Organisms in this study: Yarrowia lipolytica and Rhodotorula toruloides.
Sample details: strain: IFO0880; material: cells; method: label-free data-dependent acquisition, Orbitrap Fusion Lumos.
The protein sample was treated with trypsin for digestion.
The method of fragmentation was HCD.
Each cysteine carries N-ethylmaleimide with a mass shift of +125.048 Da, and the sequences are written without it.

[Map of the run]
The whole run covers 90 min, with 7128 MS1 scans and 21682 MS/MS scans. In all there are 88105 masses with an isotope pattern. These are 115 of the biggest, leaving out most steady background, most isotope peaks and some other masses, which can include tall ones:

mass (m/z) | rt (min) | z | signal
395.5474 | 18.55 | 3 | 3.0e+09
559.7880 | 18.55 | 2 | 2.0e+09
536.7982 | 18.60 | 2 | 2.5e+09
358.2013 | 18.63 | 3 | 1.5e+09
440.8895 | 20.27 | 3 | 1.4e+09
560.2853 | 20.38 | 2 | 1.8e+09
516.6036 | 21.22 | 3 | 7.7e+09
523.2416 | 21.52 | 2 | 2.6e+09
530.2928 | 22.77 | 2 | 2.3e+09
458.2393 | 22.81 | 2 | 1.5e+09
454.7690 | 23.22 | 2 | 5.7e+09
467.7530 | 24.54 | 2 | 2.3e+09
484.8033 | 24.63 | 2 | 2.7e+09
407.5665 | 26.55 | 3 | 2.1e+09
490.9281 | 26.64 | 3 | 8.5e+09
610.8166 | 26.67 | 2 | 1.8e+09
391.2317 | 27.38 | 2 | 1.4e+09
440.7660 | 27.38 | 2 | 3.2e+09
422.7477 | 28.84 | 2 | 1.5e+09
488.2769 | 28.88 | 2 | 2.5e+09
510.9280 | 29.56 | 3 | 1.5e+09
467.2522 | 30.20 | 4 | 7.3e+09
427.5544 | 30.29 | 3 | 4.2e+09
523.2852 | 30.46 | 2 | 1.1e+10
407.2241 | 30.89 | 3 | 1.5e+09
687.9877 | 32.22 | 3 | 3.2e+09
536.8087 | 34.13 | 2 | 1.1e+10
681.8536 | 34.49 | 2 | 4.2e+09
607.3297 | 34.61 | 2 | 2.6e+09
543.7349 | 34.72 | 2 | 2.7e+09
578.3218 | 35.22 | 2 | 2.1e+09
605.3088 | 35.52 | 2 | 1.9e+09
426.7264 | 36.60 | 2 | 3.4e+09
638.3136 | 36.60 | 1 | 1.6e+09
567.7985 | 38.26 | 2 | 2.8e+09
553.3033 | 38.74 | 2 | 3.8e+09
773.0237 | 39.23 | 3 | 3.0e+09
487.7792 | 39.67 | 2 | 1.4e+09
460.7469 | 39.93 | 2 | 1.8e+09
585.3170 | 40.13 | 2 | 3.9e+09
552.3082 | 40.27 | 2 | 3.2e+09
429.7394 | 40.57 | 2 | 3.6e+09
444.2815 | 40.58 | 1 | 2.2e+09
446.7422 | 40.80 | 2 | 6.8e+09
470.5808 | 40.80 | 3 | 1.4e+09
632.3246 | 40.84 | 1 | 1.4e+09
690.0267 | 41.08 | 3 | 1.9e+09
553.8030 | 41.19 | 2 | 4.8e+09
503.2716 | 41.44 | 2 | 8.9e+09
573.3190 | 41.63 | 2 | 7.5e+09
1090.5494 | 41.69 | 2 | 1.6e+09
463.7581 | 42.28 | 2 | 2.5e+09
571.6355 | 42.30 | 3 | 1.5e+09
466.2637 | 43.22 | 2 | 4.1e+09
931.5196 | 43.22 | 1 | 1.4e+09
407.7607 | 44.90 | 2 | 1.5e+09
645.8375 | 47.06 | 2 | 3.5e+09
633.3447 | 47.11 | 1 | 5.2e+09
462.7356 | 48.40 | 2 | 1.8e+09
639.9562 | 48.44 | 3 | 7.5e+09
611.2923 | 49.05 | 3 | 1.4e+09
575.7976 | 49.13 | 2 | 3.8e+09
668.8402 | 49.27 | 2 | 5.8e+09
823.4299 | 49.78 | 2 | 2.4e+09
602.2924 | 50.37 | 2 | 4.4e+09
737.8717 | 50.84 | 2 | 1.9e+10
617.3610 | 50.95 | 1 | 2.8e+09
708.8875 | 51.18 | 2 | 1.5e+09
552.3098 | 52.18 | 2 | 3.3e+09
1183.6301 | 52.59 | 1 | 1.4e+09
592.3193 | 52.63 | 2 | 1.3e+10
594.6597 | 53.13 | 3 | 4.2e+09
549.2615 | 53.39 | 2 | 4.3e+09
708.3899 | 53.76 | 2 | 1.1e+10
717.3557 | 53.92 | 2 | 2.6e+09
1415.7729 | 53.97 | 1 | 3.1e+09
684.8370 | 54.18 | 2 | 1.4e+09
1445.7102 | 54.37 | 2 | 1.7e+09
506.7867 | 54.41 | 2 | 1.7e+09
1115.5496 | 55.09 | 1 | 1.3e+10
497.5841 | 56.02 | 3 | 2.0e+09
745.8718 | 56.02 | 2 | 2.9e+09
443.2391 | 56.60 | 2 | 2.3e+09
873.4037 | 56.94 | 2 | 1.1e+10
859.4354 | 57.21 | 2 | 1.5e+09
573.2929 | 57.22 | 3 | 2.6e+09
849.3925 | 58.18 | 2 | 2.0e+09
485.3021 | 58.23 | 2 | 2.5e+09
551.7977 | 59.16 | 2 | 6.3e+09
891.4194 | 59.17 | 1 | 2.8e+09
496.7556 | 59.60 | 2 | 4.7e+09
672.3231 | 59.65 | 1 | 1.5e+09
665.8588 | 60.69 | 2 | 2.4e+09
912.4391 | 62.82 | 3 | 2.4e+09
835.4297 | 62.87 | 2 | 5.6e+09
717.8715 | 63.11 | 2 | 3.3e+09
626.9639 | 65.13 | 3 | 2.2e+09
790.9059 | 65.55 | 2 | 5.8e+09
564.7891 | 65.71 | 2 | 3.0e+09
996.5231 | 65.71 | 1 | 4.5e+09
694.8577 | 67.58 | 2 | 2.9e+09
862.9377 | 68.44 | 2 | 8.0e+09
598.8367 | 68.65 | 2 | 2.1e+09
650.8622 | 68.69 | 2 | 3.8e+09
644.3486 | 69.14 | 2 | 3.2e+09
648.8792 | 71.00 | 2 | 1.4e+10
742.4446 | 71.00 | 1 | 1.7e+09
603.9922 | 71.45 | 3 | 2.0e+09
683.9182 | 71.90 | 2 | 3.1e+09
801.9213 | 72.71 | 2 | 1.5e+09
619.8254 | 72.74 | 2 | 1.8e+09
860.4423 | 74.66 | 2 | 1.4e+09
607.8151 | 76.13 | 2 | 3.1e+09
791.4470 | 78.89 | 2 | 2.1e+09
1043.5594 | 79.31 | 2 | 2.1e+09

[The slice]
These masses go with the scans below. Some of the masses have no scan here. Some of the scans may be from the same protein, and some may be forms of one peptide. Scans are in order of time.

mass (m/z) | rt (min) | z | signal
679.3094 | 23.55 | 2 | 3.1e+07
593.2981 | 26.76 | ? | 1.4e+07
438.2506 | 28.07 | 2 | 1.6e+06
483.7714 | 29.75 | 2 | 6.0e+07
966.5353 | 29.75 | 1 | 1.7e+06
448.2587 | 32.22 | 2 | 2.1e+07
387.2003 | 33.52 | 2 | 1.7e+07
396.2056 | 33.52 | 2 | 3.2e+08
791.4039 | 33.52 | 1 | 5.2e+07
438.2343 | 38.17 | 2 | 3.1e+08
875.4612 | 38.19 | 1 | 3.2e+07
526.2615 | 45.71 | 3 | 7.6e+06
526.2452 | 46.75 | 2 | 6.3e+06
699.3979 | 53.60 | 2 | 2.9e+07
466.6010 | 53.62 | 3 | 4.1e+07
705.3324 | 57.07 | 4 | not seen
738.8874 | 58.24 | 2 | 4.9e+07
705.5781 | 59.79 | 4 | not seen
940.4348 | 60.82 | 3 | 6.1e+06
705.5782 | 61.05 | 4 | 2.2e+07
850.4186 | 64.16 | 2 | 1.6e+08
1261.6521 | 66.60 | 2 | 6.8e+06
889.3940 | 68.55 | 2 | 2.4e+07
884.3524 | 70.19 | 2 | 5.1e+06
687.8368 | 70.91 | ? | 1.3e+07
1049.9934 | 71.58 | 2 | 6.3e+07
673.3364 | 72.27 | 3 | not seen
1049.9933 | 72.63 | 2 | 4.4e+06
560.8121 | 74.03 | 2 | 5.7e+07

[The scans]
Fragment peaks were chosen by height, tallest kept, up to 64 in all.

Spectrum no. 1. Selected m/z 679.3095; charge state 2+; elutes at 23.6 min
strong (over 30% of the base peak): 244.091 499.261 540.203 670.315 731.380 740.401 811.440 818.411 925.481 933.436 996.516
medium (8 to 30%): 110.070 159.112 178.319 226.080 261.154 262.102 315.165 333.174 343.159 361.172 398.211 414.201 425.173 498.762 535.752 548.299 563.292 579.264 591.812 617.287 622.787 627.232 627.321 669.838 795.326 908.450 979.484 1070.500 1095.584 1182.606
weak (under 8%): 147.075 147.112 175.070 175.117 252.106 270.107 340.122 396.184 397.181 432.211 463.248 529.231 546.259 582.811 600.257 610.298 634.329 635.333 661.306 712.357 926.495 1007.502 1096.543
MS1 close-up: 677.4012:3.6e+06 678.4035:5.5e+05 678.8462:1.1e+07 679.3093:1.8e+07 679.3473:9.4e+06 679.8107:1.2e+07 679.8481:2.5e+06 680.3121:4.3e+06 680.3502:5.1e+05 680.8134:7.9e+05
Ion assignments: 175.12 = y1, 563.29 = y4, 634.33 = y5, 731.38 = y6, 818.41 = y7, 933.44 = y8, 1070.50 = y9, 535.75 = y9(2+), 579.26 = y10(2+), 622.79 = y11(2+), 425.17 = b4, 540.20 = b5, 627.23 = b6, 795.33 = b8, 546.26 = y4-NH3, 270.11 = b3-H2O, 397.18 = a4, 340.12 = int. SHD, 110.07 = imm. H
Matches:
1. (ac)-ASSHDSPAPQYR [almost certain]

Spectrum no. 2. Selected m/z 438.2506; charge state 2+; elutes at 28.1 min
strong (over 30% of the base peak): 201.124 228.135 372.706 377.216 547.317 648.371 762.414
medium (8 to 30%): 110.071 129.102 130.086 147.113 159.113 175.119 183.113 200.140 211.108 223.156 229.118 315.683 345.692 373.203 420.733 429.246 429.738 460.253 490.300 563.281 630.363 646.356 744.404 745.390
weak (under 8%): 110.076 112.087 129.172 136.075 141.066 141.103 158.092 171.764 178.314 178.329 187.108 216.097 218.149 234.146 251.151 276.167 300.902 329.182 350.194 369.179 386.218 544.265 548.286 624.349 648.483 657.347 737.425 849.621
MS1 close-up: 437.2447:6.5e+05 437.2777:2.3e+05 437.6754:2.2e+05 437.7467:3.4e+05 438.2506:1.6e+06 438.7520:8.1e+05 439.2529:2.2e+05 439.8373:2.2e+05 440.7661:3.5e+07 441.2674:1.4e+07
Ion assignments: 175.12 = y1, 276.17 = y2, 377.22 = y3, 490.30 = y4, 547.32 = y5, 648.37 = y6, 762.41 = y7, 228.14 = b2, 329.18 = b3, 158.09 = y1-NH3, 630.36 = y6-H2O, 315.68 = y6-H2O(2+), 744.40 = y7-H2O, 745.39 = y7-NH3, 372.71 = y7-H2O(2+), 211.11 = b2-NH3, 369.18 = b4-NH3, 200.14 = a2, 429.25 = precursor-H2O(2+), 429.74 = precursor-NH3(2+), 216.10 = int. NT, 112.09 = imm. R-NH3
Matches:
1. LNTGLTTR [almost certain]

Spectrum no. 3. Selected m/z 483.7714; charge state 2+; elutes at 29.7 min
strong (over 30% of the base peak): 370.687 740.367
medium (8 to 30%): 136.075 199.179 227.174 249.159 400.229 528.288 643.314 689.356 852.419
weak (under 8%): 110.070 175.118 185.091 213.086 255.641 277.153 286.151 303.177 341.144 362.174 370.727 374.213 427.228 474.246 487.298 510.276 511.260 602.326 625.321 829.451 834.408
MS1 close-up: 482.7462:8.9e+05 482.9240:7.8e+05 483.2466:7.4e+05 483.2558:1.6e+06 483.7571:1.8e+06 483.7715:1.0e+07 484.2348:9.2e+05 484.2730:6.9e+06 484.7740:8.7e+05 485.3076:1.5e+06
Ion assignments: 175.12 = y1, 303.18 = y2, 400.23 = y3, 528.29 = y4, 643.31 = y5, 740.37 = y6, 370.69 = y6(2+), 427.23 = y7(2+), 227.17 = b2, 286.15 = y2-NH3, 510.28 = y4-H2O, 511.26 = y4-NH3, 362.17 = y6-NH3(2+), 199.18 = a2, 185.09 = int. PD-CO, 213.09 = int. PD, 341.14 = int. PDQ
Matches:
1. LLPDQPQR [almost certain]
Likely interfering peptide: IYSDIAQR, charge 2, m/z 483.26; its peaks: 277.15 = b2, 374.21 = y3, 487.30 = y4, 602.33 = y5, 689.36 = y6, 852.42 = y7

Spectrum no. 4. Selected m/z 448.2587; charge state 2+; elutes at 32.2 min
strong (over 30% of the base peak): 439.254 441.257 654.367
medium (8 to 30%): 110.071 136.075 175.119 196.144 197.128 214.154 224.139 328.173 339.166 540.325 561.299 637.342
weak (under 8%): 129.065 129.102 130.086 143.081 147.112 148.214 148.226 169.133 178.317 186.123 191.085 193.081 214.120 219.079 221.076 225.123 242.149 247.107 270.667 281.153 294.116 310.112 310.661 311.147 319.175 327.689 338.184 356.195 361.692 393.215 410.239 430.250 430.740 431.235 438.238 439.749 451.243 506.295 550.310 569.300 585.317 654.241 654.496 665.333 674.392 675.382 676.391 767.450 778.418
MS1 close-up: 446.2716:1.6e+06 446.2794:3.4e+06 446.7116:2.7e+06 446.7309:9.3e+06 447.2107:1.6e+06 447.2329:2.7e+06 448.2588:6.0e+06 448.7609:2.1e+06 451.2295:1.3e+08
Ion assignments: 175.12 = y1, 328.17 = y2, 441.26 = y3, 540.33 = y4, 270.67 = y4(2+), 654.37 = y5, 327.69 = y5(2+), 767.45 = y6, 242.15 = b2, 356.20 = b3, 311.15 = y2-NH3, 637.34 = y5-NH3, 319.18 = y5-NH3(2+), 224.14 = b2-H2O, 225.12 = b2-NH3, 338.18 = b3-H2O, 339.17 = b3-NH3, 438.24 = b4-NH3, 214.15 = a2, 439.25 = precursor-H2O(2+), 439.75 = precursor-NH3(2+), 186.12 = int. NV-CO, 214.12 = int. NV, 110.07 = imm. H
Matches:
1. QLNVIH(ox)R [highly likely]

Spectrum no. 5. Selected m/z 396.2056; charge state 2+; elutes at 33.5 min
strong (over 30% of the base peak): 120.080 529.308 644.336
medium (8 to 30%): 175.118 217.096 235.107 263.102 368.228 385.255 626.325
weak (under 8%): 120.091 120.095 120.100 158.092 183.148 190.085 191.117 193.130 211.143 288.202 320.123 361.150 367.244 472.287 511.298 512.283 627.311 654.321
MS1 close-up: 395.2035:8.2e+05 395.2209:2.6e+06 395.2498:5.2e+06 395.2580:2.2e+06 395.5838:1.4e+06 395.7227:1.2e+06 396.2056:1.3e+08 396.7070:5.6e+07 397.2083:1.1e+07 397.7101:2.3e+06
Ion assignments: 175.12 = y1, 288.20 = y2, 385.26 = y3, 472.29 = y4, 529.31 = y5, 644.34 = y6, 263.10 = b2, 320.12 = b3, 158.09 = y1-NH3, 367.24 = y3-H2O, 368.23 = y3-NH3, 511.30 = y5-H2O, 512.28 = y5-NH3, 626.33 = y6-H2O, 627.31 = y6-NH3, 235.11 = a2, 183.15 = int. PL-CO, 211.14 = int. PL, 120.08 = imm. F
Matches:
1. FDGSPLR [almost certain]

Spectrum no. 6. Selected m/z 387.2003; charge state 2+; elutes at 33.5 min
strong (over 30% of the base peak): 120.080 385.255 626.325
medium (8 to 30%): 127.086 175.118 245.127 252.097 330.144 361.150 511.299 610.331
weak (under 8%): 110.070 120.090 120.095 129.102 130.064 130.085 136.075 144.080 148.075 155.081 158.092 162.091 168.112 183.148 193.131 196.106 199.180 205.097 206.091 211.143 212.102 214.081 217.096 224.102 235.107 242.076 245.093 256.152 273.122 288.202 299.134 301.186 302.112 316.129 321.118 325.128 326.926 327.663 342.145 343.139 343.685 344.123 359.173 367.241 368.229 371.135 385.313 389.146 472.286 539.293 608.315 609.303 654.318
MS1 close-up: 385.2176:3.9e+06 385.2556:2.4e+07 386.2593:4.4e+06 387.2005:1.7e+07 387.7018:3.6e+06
Compared with scan 5, this peptide measures about 18.01 Da lighter. The peaks in common include scan 5's y1, y2, y3 and y4. Shifted by that mass: that scan's b2 to 245.09, b3 to 302.11, y6 to 626.33.
Ion assignments: 175.12 = y1, 288.20 = y2, 385.26 = y3, 472.29 = y4, 626.33 = y6, 245.09 = b2, 302.11 = b3, 389.15 = b4, 158.09 = y1-NH3, 367.24 = y3-H2O, 368.23 = y3-NH3, 511.30 = y5-H2O, 256.15 = y5-H2O(2+), 608.32 = y6-H2O, 609.30 = y6-NH3, 371.14 = b4-H2O, 217.10 = a2, 361.15 = a4, 183.15 = int. PL-CO, 211.14 = int. PL, 242.08 = int. D(-h2o)GS, 120.08 = imm. F
Matches:
1. FD(-h2o)GSPLR [highly likely]

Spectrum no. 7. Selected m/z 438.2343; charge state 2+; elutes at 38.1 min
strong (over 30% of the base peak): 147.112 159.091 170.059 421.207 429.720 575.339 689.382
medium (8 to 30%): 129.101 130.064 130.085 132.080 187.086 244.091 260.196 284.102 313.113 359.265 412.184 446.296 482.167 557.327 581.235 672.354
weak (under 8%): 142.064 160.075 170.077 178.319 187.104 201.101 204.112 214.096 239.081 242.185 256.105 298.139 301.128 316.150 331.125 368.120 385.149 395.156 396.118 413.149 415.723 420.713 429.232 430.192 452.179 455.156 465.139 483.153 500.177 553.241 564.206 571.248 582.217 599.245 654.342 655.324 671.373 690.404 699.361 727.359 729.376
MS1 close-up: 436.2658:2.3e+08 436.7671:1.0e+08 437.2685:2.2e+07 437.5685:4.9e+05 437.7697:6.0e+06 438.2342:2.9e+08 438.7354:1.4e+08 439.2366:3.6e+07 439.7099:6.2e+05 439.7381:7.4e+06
Ion assignments: 147.11 = y1, 260.20 = y2, 359.27 = y3, 446.30 = y4, 575.34 = y5, 689.38 = y6, 301.13 = b2, 129.10 = y1-H2O, 130.09 = y1-NH3, 242.19 = y2-H2O, 557.33 = y5-H2O, 671.37 = y6-H2O, 672.35 = y6-NH3, 284.10 = b2-NH3, 413.15 = b3-NH3, 500.18 = b4-NH3, 599.25 = b5-NH3, 429.23 = precursor-H2O(2+), 429.72 = precursor-NH3(2+), 244.09 = int. NE, 298.14 = int. ESV-H2O, 313.11 = int. NES-H2O, 316.15 = int. ESV, 331.13 = int. NES, 430.19 = int. NESV, 159.09 = imm. W
Matches:
1. WNESVIK [almost certain]

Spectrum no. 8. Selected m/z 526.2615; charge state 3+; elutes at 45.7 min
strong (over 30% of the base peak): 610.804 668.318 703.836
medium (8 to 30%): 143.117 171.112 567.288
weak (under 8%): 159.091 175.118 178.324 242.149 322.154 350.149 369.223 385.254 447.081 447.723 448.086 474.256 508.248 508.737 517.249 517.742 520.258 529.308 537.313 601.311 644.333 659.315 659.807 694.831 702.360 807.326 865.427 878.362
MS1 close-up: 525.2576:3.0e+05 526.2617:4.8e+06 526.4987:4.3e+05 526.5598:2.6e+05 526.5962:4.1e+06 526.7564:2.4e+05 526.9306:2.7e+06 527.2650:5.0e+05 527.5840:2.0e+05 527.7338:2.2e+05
Against scan 5, this peptide measures about 785.37 Da heavier. Shared peaks include that scan's y1, y3, y5 and y6.
Ion assignments: 175.12 = y1, 385.25 = y3, 529.31 = y5, 644.33 = y6, 474.26 = y8(2+), 567.29 = y10(2+), 610.80 = y11(2+), 668.32 = y12(2+), 703.84 = y13(2+), 171.11 = b2, 242.15 = b3, 659.32 = y12-H2O(2+), 659.81 = y12-NH3(2+), 694.83 = y13-H2O(2+), 143.12 = a2, 520.26 = precursor-H2O(3+)
Matches:
1. GLADSGERFDGSPLR [almost certain]

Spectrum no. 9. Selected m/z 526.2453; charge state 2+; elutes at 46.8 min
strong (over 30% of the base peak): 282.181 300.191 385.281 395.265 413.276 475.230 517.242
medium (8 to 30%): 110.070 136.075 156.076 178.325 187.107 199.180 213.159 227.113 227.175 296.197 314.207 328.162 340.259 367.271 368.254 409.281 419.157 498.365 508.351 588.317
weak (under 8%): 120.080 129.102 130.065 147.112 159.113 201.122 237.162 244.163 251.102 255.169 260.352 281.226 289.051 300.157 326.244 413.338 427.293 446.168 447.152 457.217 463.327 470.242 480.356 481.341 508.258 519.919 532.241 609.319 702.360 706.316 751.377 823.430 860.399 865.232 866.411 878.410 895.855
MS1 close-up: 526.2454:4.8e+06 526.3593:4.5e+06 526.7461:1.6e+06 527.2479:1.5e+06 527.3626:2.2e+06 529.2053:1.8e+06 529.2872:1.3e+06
Ion assignments: 156.08 = y1, 227.11 = y2, 328.16 = y3, 475.23 = y4, 588.32 = y5, 751.38 = y6, 866.41 = y7, 457.22 = y4-H2O, 446.17 = b4-H2O, 447.15 = b4-NH3, 706.32 = b6-H2O, 878.41 = b8-H2O, 517.24 = precursor-H2O(2+), 110.07 = imm. H, 120.08 = imm. F, 136.08 = imm. Y
Matches:
1. QGDYIFTAH [almost certain]

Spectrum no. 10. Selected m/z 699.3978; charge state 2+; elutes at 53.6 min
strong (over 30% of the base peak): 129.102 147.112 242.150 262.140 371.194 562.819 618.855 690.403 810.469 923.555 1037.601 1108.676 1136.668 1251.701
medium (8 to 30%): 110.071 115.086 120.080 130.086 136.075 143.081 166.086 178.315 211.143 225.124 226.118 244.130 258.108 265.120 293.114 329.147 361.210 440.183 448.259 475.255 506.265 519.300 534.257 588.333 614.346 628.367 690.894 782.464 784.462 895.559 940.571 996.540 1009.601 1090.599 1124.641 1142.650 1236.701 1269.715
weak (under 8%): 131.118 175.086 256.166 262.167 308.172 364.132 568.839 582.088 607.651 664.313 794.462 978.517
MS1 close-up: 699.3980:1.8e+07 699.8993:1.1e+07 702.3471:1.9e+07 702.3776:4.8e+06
Ion assignments: 147.11 = y1, 262.14 = y2, 361.21 = y3, 475.26 = y4, 588.33 = y5, 784.46 = y7, 940.57 = y8, 1142.65 = y9, 628.37 = y10(2+), 143.08 = b2, 256.17 = b3, 614.35 = b5, 810.47 = b7, 923.56 = b8, 1037.60 = b9, 519.30 = b9(2+), 1136.67 = b10, 568.84 = b10(2+), 1251.70 = b11, 129.10 = y1-H2O, 130.09 = y1-NH3, 244.13 = y2-H2O, 1124.64 = y9-H2O, 562.82 = y9-H2O(2+), 115.09 = a2, 895.56 = a8, 1009.60 = a9, 1108.68 = a10, 690.40 = precursor-H2O(2+), 690.89 = precursor-NH3(2+), 329.15 = int. NVD
Matches:
1. AALW(ox)RPVINVDK [highly likely]

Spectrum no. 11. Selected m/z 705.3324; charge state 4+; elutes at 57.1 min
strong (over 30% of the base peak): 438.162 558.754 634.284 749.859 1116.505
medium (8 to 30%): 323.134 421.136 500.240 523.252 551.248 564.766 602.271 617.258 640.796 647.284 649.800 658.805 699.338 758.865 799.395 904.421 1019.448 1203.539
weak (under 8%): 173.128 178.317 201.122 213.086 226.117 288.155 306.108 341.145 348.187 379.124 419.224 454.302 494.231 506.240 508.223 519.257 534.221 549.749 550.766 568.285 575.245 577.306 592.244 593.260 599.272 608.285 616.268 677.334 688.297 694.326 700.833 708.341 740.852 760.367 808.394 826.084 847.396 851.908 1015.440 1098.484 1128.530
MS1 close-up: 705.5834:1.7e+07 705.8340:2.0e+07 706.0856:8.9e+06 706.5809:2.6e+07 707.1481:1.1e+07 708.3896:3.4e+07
Ion assignments: 348.19 = y4, 419.22 = y5, 647.28 = y6, 760.37 = y7, 847.40 = y8, 904.42 = y9, 1019.45 = y10, 1116.51 = y11, 558.75 = y11(2+), 1203.54 = y12, 602.27 = y12(2+), 1015.44 = b9, 508.22 = b9(2+), 1128.53 = b10, 564.77 = b10(2+), 608.29 = b11(2+), 658.81 = b12(2+), 708.34 = b13(2+), 758.87 = b14(2+), 506.24 = b14(3+), 808.39 = b15(2+), 851.91 = b16(2+), 568.29 = b16(3+), 1098.48 = y11-H2O, 549.75 = y11-H2O(2+), 593.26 = y12-H2O(2+), 599.27 = b11-H2O(2+), 649.80 = b12-H2O(2+), 699.34 = b13-H2O(2+), 749.86 = b14-H2O(2+), 799.40 = b15-H2O(2+), 700.83 = precursor-H2O(4+), 173.13 = int. IS-CO, 201.12 = int. IS, 213.09 = int. PD, 288.16 = int. STV
Matches:
1. TNHFGHTGYISTVTVSPDGSLCASGGK [almost certain]

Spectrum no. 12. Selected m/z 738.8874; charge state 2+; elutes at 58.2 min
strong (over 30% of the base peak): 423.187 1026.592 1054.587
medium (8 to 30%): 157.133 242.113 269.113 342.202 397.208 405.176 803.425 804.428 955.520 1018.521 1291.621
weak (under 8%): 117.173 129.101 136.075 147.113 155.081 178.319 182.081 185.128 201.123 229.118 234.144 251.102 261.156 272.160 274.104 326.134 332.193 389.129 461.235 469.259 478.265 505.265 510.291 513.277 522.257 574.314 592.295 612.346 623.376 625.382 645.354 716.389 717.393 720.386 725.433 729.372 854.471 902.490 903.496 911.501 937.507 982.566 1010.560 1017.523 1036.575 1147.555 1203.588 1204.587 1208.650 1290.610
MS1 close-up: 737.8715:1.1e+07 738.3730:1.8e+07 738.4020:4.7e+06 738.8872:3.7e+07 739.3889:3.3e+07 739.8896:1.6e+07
Ion assignments: 182.08 = y1, 269.11 = y2, 326.13 = y3, 423.19 = y4, 522.26 = y5, 513.28 = b4, 612.35 = b5, 725.43 = b6, 854.47 = b7, 955.52 = b8, 478.27 = b8(2+), 1054.59 = b9, 251.10 = y2-H2O, 405.18 = y4-H2O, 937.51 = b8-H2O, 469.26 = b8-H2O(2+), 1036.58 = b9-H2O, 1026.59 = a9, 155.08 = int. PG, 201.12 = int. TV, 242.11 = int. PGS, 342.20 = int. VIE, 136.08 = imm. Y
Matches:
1. RENIVIETVPGSY [almost certain]

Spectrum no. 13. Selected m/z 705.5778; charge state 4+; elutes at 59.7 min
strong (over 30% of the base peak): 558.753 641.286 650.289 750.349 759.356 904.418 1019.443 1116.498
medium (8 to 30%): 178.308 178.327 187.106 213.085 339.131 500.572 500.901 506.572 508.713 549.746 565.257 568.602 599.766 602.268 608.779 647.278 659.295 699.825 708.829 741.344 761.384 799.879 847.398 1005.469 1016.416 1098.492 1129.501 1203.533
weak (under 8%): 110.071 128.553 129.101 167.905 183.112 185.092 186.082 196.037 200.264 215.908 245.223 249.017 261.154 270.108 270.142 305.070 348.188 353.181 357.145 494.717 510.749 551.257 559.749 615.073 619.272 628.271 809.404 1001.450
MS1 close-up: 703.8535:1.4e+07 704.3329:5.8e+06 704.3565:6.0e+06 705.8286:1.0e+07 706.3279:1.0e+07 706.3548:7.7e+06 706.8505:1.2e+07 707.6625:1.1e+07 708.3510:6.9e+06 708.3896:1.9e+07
Relative to scan 11, this peptide measures about 0.98 Da heavier. Recurring here: scan 11's y6, y8, y9, y10, y11, y11(2+), y12 and y12(2+). Shifted by that mass, divided by the ion's charge: that scan's b9 to 1016.42, b9(2+) to 508.71, b10 to 1129.50, b10(2+) to 565.26, b11(2+) to 608.78.
Ion assignments: 261.15 = y3, 348.19 = y4, 647.28 = y6, 847.40 = y8, 904.42 = y9, 1019.44 = y10, 1116.50 = y11, 558.75 = y11(2+), 1203.53 = y12, 602.27 = y12(2+), 1016.42 = b9, 508.71 = b9(2+), 1129.50 = b10, 565.26 = b10(2+), 608.78 = b11(2+), 659.30 = b12(2+), 708.83 = b13(2+), 759.36 = b14(2+), 506.57 = b14(3+), 568.60 = b16(3+), 129.10 = y1-H2O, 187.11 = y2-NH3, 1098.49 = y11-H2O, 549.75 = y11-H2O(2+), 599.77 = b11-H2O(2+), 650.29 = b12-H2O(2+), 699.83 = b13-H2O(2+), 750.35 = b14-H2O(2+), 799.88 = b15-H2O(2+), 185.09 = int. SP, 213.09 = int. PD, 270.11 = int. PDG, 110.07 = imm. H
Matches:
1. TN(deam)HFGHTGYISTVTVSPDGSLCASGGK [highly likely]

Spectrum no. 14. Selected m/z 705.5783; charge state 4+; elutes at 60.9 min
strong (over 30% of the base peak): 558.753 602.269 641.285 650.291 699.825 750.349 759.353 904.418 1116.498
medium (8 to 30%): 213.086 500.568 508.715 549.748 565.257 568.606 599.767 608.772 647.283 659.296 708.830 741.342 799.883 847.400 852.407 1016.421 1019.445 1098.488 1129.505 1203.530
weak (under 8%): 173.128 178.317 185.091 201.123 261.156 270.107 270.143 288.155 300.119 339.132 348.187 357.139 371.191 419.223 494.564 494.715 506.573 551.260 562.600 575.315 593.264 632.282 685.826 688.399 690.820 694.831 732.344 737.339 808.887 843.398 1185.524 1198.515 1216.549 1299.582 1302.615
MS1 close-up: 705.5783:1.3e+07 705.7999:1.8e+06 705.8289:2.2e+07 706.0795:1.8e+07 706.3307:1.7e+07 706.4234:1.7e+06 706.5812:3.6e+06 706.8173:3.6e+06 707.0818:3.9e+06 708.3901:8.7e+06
Same precursor as scan 13. Shared peaks include that scan's y6, y8, y9, y10, y11, y11(2+), y12 and y12(2+).
Ion assignments: 261.16 = y3, 348.19 = y4, 419.22 = y5, 647.28 = y6, 847.40 = y8, 904.42 = y9, 1019.45 = y10, 1116.50 = y11, 558.75 = y11(2+), 1203.53 = y12, 602.27 = y12(2+), 1016.42 = b9, 508.72 = b9(2+), 1129.51 = b10, 565.26 = b10(2+), 608.77 = b11(2+), 659.30 = b12(2+), 708.83 = b13(2+), 759.35 = b14(2+), 506.57 = b14(3+), 808.89 = b15(2+), 852.41 = b16(2+), 568.61 = b16(3+), 1098.49 = y11-H2O, 549.75 = y11-H2O(2+), 1185.52 = y12-H2O, 593.26 = y12-H2O(2+), 599.77 = b11-H2O(2+), 1299.58 = b12-H2O, 650.29 = b12-H2O(2+), 699.83 = b13-H2O(2+), 750.35 = b14-H2O(2+), 799.88 = b15-H2O(2+), 843.40 = b16-H2O(2+), 173.13 = int. IS-CO, 185.09 = int. SP, 201.12 = int. IS, 213.09 = int. PD, 270.11 = int. PDG, 270.14 = int. STV-H2O, 288.16 = int. STV, 300.12 = int. SPD, 357.14 = int. SPDG
Matches:
1. TN(deam)HFGHTGYISTVTVSPDGSLCASGGK [highly likely]

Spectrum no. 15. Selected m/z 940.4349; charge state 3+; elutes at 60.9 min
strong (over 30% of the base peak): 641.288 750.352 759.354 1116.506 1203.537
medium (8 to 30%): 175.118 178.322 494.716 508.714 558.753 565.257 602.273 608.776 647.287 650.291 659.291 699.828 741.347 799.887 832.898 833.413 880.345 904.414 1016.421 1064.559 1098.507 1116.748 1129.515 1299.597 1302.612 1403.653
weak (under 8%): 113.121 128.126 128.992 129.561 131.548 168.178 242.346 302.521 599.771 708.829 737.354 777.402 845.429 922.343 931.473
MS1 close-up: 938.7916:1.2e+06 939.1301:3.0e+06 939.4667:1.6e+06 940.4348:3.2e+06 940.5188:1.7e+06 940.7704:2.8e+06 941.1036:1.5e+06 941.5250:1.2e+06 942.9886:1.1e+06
The same neutral mass as scan 13, in a different charge state. The peaks in common include scan 13's b13(2+), b14(2+), y6, y9, y11, y11(2+), y12 and y12(2+).
Ion assignments: 647.29 = y6, 904.41 = y9, 1116.51 = y11, 558.75 = y11(2+), 1203.54 = y12, 602.27 = y12(2+), 1302.61 = y13, 1403.65 = y14, 1016.42 = b9, 508.71 = b9(2+), 1129.52 = b10, 565.26 = b10(2+), 608.78 = b11(2+), 659.29 = b12(2+), 708.83 = b13(2+), 759.35 = b14(2+), 1098.51 = y11-H2O, 599.77 = b11-H2O(2+), 1299.60 = b12-H2O, 650.29 = b12-H2O(2+), 699.83 = b13-H2O(2+), 750.35 = b14-H2O(2+), 799.89 = b15-H2O(2+)
Matches:
1. TN(deam)HFGHTGYISTVTVSPDGSLCASGGK [more likely than not]

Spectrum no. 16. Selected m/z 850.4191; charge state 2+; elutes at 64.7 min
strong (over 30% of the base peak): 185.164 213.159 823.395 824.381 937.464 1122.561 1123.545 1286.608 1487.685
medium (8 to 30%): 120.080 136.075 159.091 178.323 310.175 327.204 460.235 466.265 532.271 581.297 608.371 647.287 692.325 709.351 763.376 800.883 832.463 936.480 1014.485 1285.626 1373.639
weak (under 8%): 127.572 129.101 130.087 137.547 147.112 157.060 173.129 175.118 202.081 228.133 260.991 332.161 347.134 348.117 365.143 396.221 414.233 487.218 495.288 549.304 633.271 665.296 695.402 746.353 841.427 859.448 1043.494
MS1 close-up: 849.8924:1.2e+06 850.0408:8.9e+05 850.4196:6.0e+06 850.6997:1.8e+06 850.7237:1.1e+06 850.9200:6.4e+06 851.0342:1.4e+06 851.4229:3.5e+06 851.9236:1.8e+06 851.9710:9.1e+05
Ion assignments: 147.11 = y1, 310.18 = y2, 466.27 = y4, 581.30 = y5, 709.35 = y6, 824.38 = y7, 937.46 = y8, 1123.55 = y9, 1286.61 = y10, 1373.64 = y11, 1487.69 = y12, 800.88 = y13(2+), 213.16 = b2, 327.20 = b3, 414.23 = b4, 763.38 = b6, 129.10 = y1-H2O, 130.09 = y1-NH3, 692.33 = y6-NH3, 460.24 = y8-H2O(2+), 396.22 = b4-H2O, 746.35 = b6-NH3, 859.45 = b7-NH3, 185.16 = a2, 841.43 = precursor-H2O(2+), 202.08 = int. NS, 228.13 = int. LN, 347.13 = int. NSY-H2O, 365.14 = int. NSY, 136.08 = imm. Y, 159.09 = imm. W
Matches:
1. VLNSYWIN(deam)QDGVYK [almost certain]

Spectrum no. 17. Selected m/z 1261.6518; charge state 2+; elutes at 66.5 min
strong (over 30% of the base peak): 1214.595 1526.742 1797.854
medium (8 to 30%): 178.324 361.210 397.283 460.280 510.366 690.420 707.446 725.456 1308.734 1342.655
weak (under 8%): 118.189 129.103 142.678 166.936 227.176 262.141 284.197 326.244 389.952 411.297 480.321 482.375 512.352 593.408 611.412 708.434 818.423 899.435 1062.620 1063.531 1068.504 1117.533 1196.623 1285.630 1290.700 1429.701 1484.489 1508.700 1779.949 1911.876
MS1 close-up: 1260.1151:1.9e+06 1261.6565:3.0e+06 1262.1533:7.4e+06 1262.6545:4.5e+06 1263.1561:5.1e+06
Ion assignments: 262.14 = y2, 361.21 = y3, 460.28 = y4, 818.42 = y8, 1117.53 = y11, 1214.60 = y12, 1285.63 = y13, 1342.66 = y14, 1429.70 = y15, 1526.74 = y16, 1797.85 = y19, 899.44 = y19(2+), 1911.88 = y20, 1063.53 = y22(2+), 227.18 = b2, 326.24 = b3, 397.28 = b4, 510.37 = b5, 611.41 = b6, 725.46 = b7, 1308.73 = b14, 129.10 = y1-H2O, 1508.70 = y16-H2O, 593.41 = b6-H2O, 707.45 = b7-H2O, 708.43 = b7-NH3, 1290.70 = b14-H2O, 482.38 = a5, 284.20 = int. LVA
Matches:
1. LLVALTNPSSPSGAPPSDADTAVVDK [almost certain]

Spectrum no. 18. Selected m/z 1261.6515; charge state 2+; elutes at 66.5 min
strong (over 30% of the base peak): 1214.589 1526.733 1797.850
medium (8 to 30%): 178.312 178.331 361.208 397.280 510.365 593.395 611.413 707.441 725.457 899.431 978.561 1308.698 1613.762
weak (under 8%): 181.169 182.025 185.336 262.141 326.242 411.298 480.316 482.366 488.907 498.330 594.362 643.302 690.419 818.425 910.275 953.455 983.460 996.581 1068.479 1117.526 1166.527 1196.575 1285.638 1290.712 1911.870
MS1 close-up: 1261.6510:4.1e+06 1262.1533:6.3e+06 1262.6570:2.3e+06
The same precursor as scan 17 and at about the same time. Shared peaks include scan 17's y8, y11, y12, y13, y16, y19, y19(2+) and y20.
Ion assignments: 262.14 = y2, 361.21 = y3, 818.43 = y8, 1117.53 = y11, 1214.59 = y12, 1285.64 = y13, 1526.73 = y16, 1613.76 = y17, 1797.85 = y19, 899.43 = y19(2+), 1911.87 = y20, 326.24 = b3, 397.28 = b4, 510.37 = b5, 611.41 = b6, 725.46 = b7, 996.58 = b10, 1308.70 = b14, 1196.58 = y12-H2O, 593.40 = b6-H2O, 707.44 = b7-H2O, 978.56 = b10-H2O, 1290.71 = b14-H2O
Matches:
1. LLVALTNPSSPSGAPPSDADTAVVDK [almost certain]

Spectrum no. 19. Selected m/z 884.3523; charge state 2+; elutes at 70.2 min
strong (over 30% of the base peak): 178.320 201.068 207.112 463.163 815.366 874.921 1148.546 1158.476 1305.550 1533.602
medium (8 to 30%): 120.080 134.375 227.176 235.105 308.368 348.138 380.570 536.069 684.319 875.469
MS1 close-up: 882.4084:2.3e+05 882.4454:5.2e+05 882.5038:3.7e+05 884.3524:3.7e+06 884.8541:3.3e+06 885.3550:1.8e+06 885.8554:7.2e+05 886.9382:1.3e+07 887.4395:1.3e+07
Ion assignments: 684.32 = y6, 815.37 = y7, 1158.48 = y10, 1305.55 = y11, 1533.60 = y12, 235.11 = b2, 463.16 = b3, 207.11 = a2, 120.08 = imm. F
Matches:
1. SFCFNNDMSSFSEK [highly likely]

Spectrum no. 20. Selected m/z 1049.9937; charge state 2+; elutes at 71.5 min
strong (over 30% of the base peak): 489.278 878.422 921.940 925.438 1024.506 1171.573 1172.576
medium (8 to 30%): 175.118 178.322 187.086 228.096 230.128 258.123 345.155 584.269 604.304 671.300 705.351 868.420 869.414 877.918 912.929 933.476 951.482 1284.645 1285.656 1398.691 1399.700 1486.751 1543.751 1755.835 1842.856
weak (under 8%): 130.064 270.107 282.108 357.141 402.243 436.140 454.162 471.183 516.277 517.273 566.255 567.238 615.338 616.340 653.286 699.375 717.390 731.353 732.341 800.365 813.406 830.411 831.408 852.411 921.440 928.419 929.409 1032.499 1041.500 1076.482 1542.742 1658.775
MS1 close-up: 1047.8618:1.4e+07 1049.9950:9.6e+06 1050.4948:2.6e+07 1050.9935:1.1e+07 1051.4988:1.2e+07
Ion assignments: 175.12 = y1, 402.24 = y3, 489.28 = y4, 604.30 = y5, 705.35 = y6, 868.42 = y7, 925.44 = y8, 1024.51 = y9, 1171.57 = y10, 1284.65 = y11, 1398.69 = y12, 1542.74 = y14, 877.92 = y16(2+), 921.44 = y17(2+), 258.12 = b2, 345.16 = b3, 928.42 = b9, 869.41 = y16-NH3(2+), 912.93 = y17-NH3(2+), 230.13 = a2, 1041.50 = precursor-NH3(2+), 270.11 = int. PDG, 357.14 = int. SPDG, 471.18 = int. PDGSN, 584.27 = int. PDGSNL, 1172.58 = y10 13C
Matches:
1. AWSPDGSNLFVGYTDSQVR [almost certain]

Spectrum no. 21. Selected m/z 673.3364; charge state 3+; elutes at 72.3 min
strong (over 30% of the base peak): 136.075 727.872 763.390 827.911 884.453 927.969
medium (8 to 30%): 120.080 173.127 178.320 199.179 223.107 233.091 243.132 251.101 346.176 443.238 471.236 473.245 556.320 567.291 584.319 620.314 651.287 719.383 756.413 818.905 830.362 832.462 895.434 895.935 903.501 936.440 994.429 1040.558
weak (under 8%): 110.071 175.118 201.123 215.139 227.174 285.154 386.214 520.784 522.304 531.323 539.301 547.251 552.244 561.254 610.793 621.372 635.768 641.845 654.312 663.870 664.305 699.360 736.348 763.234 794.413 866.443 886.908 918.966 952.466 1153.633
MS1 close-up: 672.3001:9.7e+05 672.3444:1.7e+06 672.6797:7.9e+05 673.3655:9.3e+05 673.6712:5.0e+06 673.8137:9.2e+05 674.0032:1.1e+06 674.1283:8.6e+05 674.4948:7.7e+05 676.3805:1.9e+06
Ion assignments: 175.12 = y1, 386.21 = y3, 473.25 = y4, 620.31 = y5, 719.38 = y6, 832.46 = y7, 903.50 = y8, 1040.56 = y9, 520.78 = y9(2+), 1153.63 = y10, 641.85 = y11(2+), 699.36 = y12(2+), 727.87 = y13(2+), 763.39 = y14(2+), 827.91 = y15(2+), 884.45 = y16(2+), 927.97 = y17(2+), 251.10 = b2, 818.91 = y15-H2O(2+), 918.97 = y17-H2O(2+), 233.09 = b2-H2O, 346.18 = b3-H2O, 223.11 = a2, 173.13 = int. SL-CO, 201.12 = int. SL, 215.14 = int. LE-CO, 243.13 = int. LE, 110.07 = imm. H, 120.08 = imm. F, 136.08 = imm. Y
Matches:
1. YSLEAGDEIHALVFSPNR [almost certain]

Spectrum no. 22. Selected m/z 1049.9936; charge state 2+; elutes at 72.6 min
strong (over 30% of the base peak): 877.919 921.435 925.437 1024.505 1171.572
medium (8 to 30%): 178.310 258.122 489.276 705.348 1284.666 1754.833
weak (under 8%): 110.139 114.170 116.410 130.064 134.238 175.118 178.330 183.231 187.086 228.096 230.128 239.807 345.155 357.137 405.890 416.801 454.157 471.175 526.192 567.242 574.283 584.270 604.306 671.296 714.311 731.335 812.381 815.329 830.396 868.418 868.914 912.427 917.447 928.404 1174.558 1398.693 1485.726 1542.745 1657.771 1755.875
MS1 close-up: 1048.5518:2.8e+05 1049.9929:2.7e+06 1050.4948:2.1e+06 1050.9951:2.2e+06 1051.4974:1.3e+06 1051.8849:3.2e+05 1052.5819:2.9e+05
The same precursor as scan 20. Shared peaks include that scan's y8, y9, y10, y11, y12, y14, y16(2+) and y17(2+).
Ion assignments: 175.12 = y1, 489.28 = y4, 604.31 = y5, 705.35 = y6, 868.42 = y7, 925.44 = y8, 1024.51 = y9, 1171.57 = y10, 1284.67 = y11, 1398.69 = y12, 1485.73 = y13, 1542.75 = y14, 1657.77 = y15, 1754.83 = y16, 877.92 = y16(2+), 921.44 = y17(2+), 258.12 = b2, 345.16 = b3, 815.33 = b8, 928.40 = b9, 1174.56 = b11, 868.91 = y16-H2O(2+), 912.43 = y17-H2O(2+), 230.13 = a2, 357.14 = int. SPDG, 584.27 = int. PDGSNL
Matches:
1. AWSPDGSNLFVGYTDSQVR [almost certain]

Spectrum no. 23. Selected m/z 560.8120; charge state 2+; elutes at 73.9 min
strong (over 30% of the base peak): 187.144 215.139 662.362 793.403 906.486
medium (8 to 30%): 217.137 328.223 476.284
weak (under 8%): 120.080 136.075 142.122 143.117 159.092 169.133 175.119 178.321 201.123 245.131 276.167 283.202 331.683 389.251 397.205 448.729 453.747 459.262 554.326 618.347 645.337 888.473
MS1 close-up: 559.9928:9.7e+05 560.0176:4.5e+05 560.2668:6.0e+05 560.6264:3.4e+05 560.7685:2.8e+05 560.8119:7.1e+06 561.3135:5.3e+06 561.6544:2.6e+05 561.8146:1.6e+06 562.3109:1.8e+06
Ion assignments: 175.12 = y1, 276.17 = y2, 389.25 = y3, 476.28 = y4, 662.36 = y5, 331.68 = y5(2+), 793.40 = y6, 397.21 = y6(2+), 906.49 = y7, 453.75 = y7(2+), 215.14 = b2, 328.22 = b3, 459.26 = b4, 645.34 = b5, 888.47 = y7-H2O, 187.14 = a2, 201.12 = int. SL, 217.14 = int. IM-CO, 245.13 = int. IM, 159.09 = imm. W
Matches:
1. TIIMWSLTR [almost certain]

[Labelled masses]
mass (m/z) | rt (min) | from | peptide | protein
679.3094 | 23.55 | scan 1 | (ac)-ASSHDSPAPQYR | BY PROTMAP: gi|472587821|gb|EMS25317.1| phospholipase A-2-activating protein [Rhodosporidium toruloides NP11] gi|647398882|emb|CDR43145.1| RHTO0S07e08812g1_1 [Rhodosporidium toruloides] (A0A0K3CHT3)
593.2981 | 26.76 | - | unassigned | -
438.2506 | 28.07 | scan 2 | LNTGLTTR | Putative CPC2 protein (A0A2T0A1B8)
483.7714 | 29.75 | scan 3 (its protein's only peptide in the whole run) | LLPDQPQR | MatE-domain containing protein (A0A2T0A2A8) (rests on one peptide)
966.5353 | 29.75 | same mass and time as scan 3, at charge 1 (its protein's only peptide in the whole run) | LLPDQPQR | MatE-domain containing protein (A0A2T0A2A8) (rests on one peptide)
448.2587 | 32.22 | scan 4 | QLNVIH(ox)R | Ribosomal protein L15 (A0A511K6U7)
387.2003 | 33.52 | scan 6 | FD(-h2o)GSPLR | 6,7-dimethyl-8-ribityllumazine synthase (A0A061AFA4)
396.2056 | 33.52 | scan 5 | FDGSPLR | 6,7-dimethyl-8-ribityllumazine synthase (A0A061AFA4)
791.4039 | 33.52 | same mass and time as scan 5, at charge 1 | FDGSPLR | 6,7-dimethyl-8-ribityllumazine synthase (A0A061AFA4)
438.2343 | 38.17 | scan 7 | WNESVIK | 6,7-dimethyl-8-ribityllumazine synthase (A0A061AFA4)
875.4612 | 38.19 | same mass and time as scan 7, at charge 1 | WNESVIK | 6,7-dimethyl-8-ribityllumazine synthase (A0A061AFA4)
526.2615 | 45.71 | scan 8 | GLADSGERFDGSPLR | 6,7-dimethyl-8-ribityllumazine synthase (A0A061AFA4)
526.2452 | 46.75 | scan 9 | QGDYIFTAH | RHTO0S25e00628g1_1 (A0A061BH46)
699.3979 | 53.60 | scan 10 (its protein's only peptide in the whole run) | AALW(ox)RPVINVDK | Large subunit ribosomal protein L27Ae (A0A511KA12) (rests on one peptide)
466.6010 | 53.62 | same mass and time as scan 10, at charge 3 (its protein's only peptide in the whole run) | AALW(ox)RPVINVDK | Large subunit ribosomal protein L27Ae (A0A511KA12) (rests on one peptide)
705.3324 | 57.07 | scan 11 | TNHFGHTGYISTVTVSPDGSLCASGGK | Putative CPC2 protein (A0A2T0A1B8)
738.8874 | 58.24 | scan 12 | RENIVIETVPGSY | 6,7-dimethyl-8-ribityllumazine synthase (A0A061AFA4)
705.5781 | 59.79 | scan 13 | TN(deam)HFGHTGYISTVTVSPDGSLCASGGK | Putative CPC2 protein (A0A2T0A1B8)
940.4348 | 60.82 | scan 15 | TN(deam)HFGHTGYISTVTVSPDGSLCASGGK (uncertain) | Putative CPC2 protein (A0A2T0A1B8), if the peptide is right
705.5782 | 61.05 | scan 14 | TN(deam)HFGHTGYISTVTVSPDGSLCASGGK | Putative CPC2 protein (A0A2T0A1B8)
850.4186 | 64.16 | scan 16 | VLNSYWIN(deam)QDGVYK | Ribosomal protein L15 (A0A511K6U7)
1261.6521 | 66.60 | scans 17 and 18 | LLVALTNPSSPSGAPPSDADTAVVDK | BY PROTMAP: gi|472587821|gb|EMS25317.1| phospholipase A-2-activating protein [Rhodosporidium toruloides NP11] gi|647398882|emb|CDR43145.1| RHTO0S07e08812g1_1 [Rhodosporidium toruloides] (A0A0K3CHT3)
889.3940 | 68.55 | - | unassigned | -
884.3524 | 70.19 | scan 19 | SFCFNNDMSSFSEK | RHTO0S25e00628g1_1 (A0A061BH46)
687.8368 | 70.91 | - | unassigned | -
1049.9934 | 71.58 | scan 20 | AWSPDGSNLFVGYTDSQVR | Putative CPC2 protein (A0A2T0A1B8)
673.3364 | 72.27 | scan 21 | YSLEAGDEIHALVFSPNR | Putative CPC2 protein (A0A2T0A1B8)
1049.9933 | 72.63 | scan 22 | AWSPDGSNLFVGYTDSQVR | Putative CPC2 protein (A0A2T0A1B8)
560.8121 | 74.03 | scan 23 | TIIMWSLTR | Putative CPC2 protein (A0A2T0A1B8)

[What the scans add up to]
- Scans 1, 17 and 18: 2 peptides of BY PROTMAP: gi|472587821|gb|EMS25317.1| phospholipase A-2-activating protein [Rhodosporidium toruloides NP11] gi|647398882|emb|CDR43145.1| RHTO0S07e08812g1_1 [Rhodosporidium toruloides] (FGENESH: predicted gene_7.296, A0A0K3CHT3). These scans cover residues 2-13 and 626-651 of its 838 residues.
- Scans 2, 11, 13, 14, 20, 21, 22 and 23: 5 peptides of Putative CPC2 protein (AAT19DRAFT_9909, A0A2T0A1B8). These scans cover residues 39-47, 92-99, 186-212, 228-245 and 289-307 of its 313 residues. Scan 15 may belong here too.
- Scans 4 and 16: 2 peptides of Ribosomal protein L15 (Rt10032_c01g0088, A0A511K6U7). These scans cover residues 32-38 and 115-128 of its 201 residues.
- Scans 5, 6, 7, 8 and 12: 4 peptides of 6,7-dimethyl-8-ribityllumazine synthase (RHTO0S_01e17986g, A0A061AFA4). These scans cover residues 12-26, 34-40 and 57-69 of its 215 residues.
- Scans 9 and 19: 2 peptides of RHTO0S25e00628g1_1 (RHTO0S_25e00628g, A0A061BH46). These scans cover residues 93-101 and 107-120 of its 224 residues.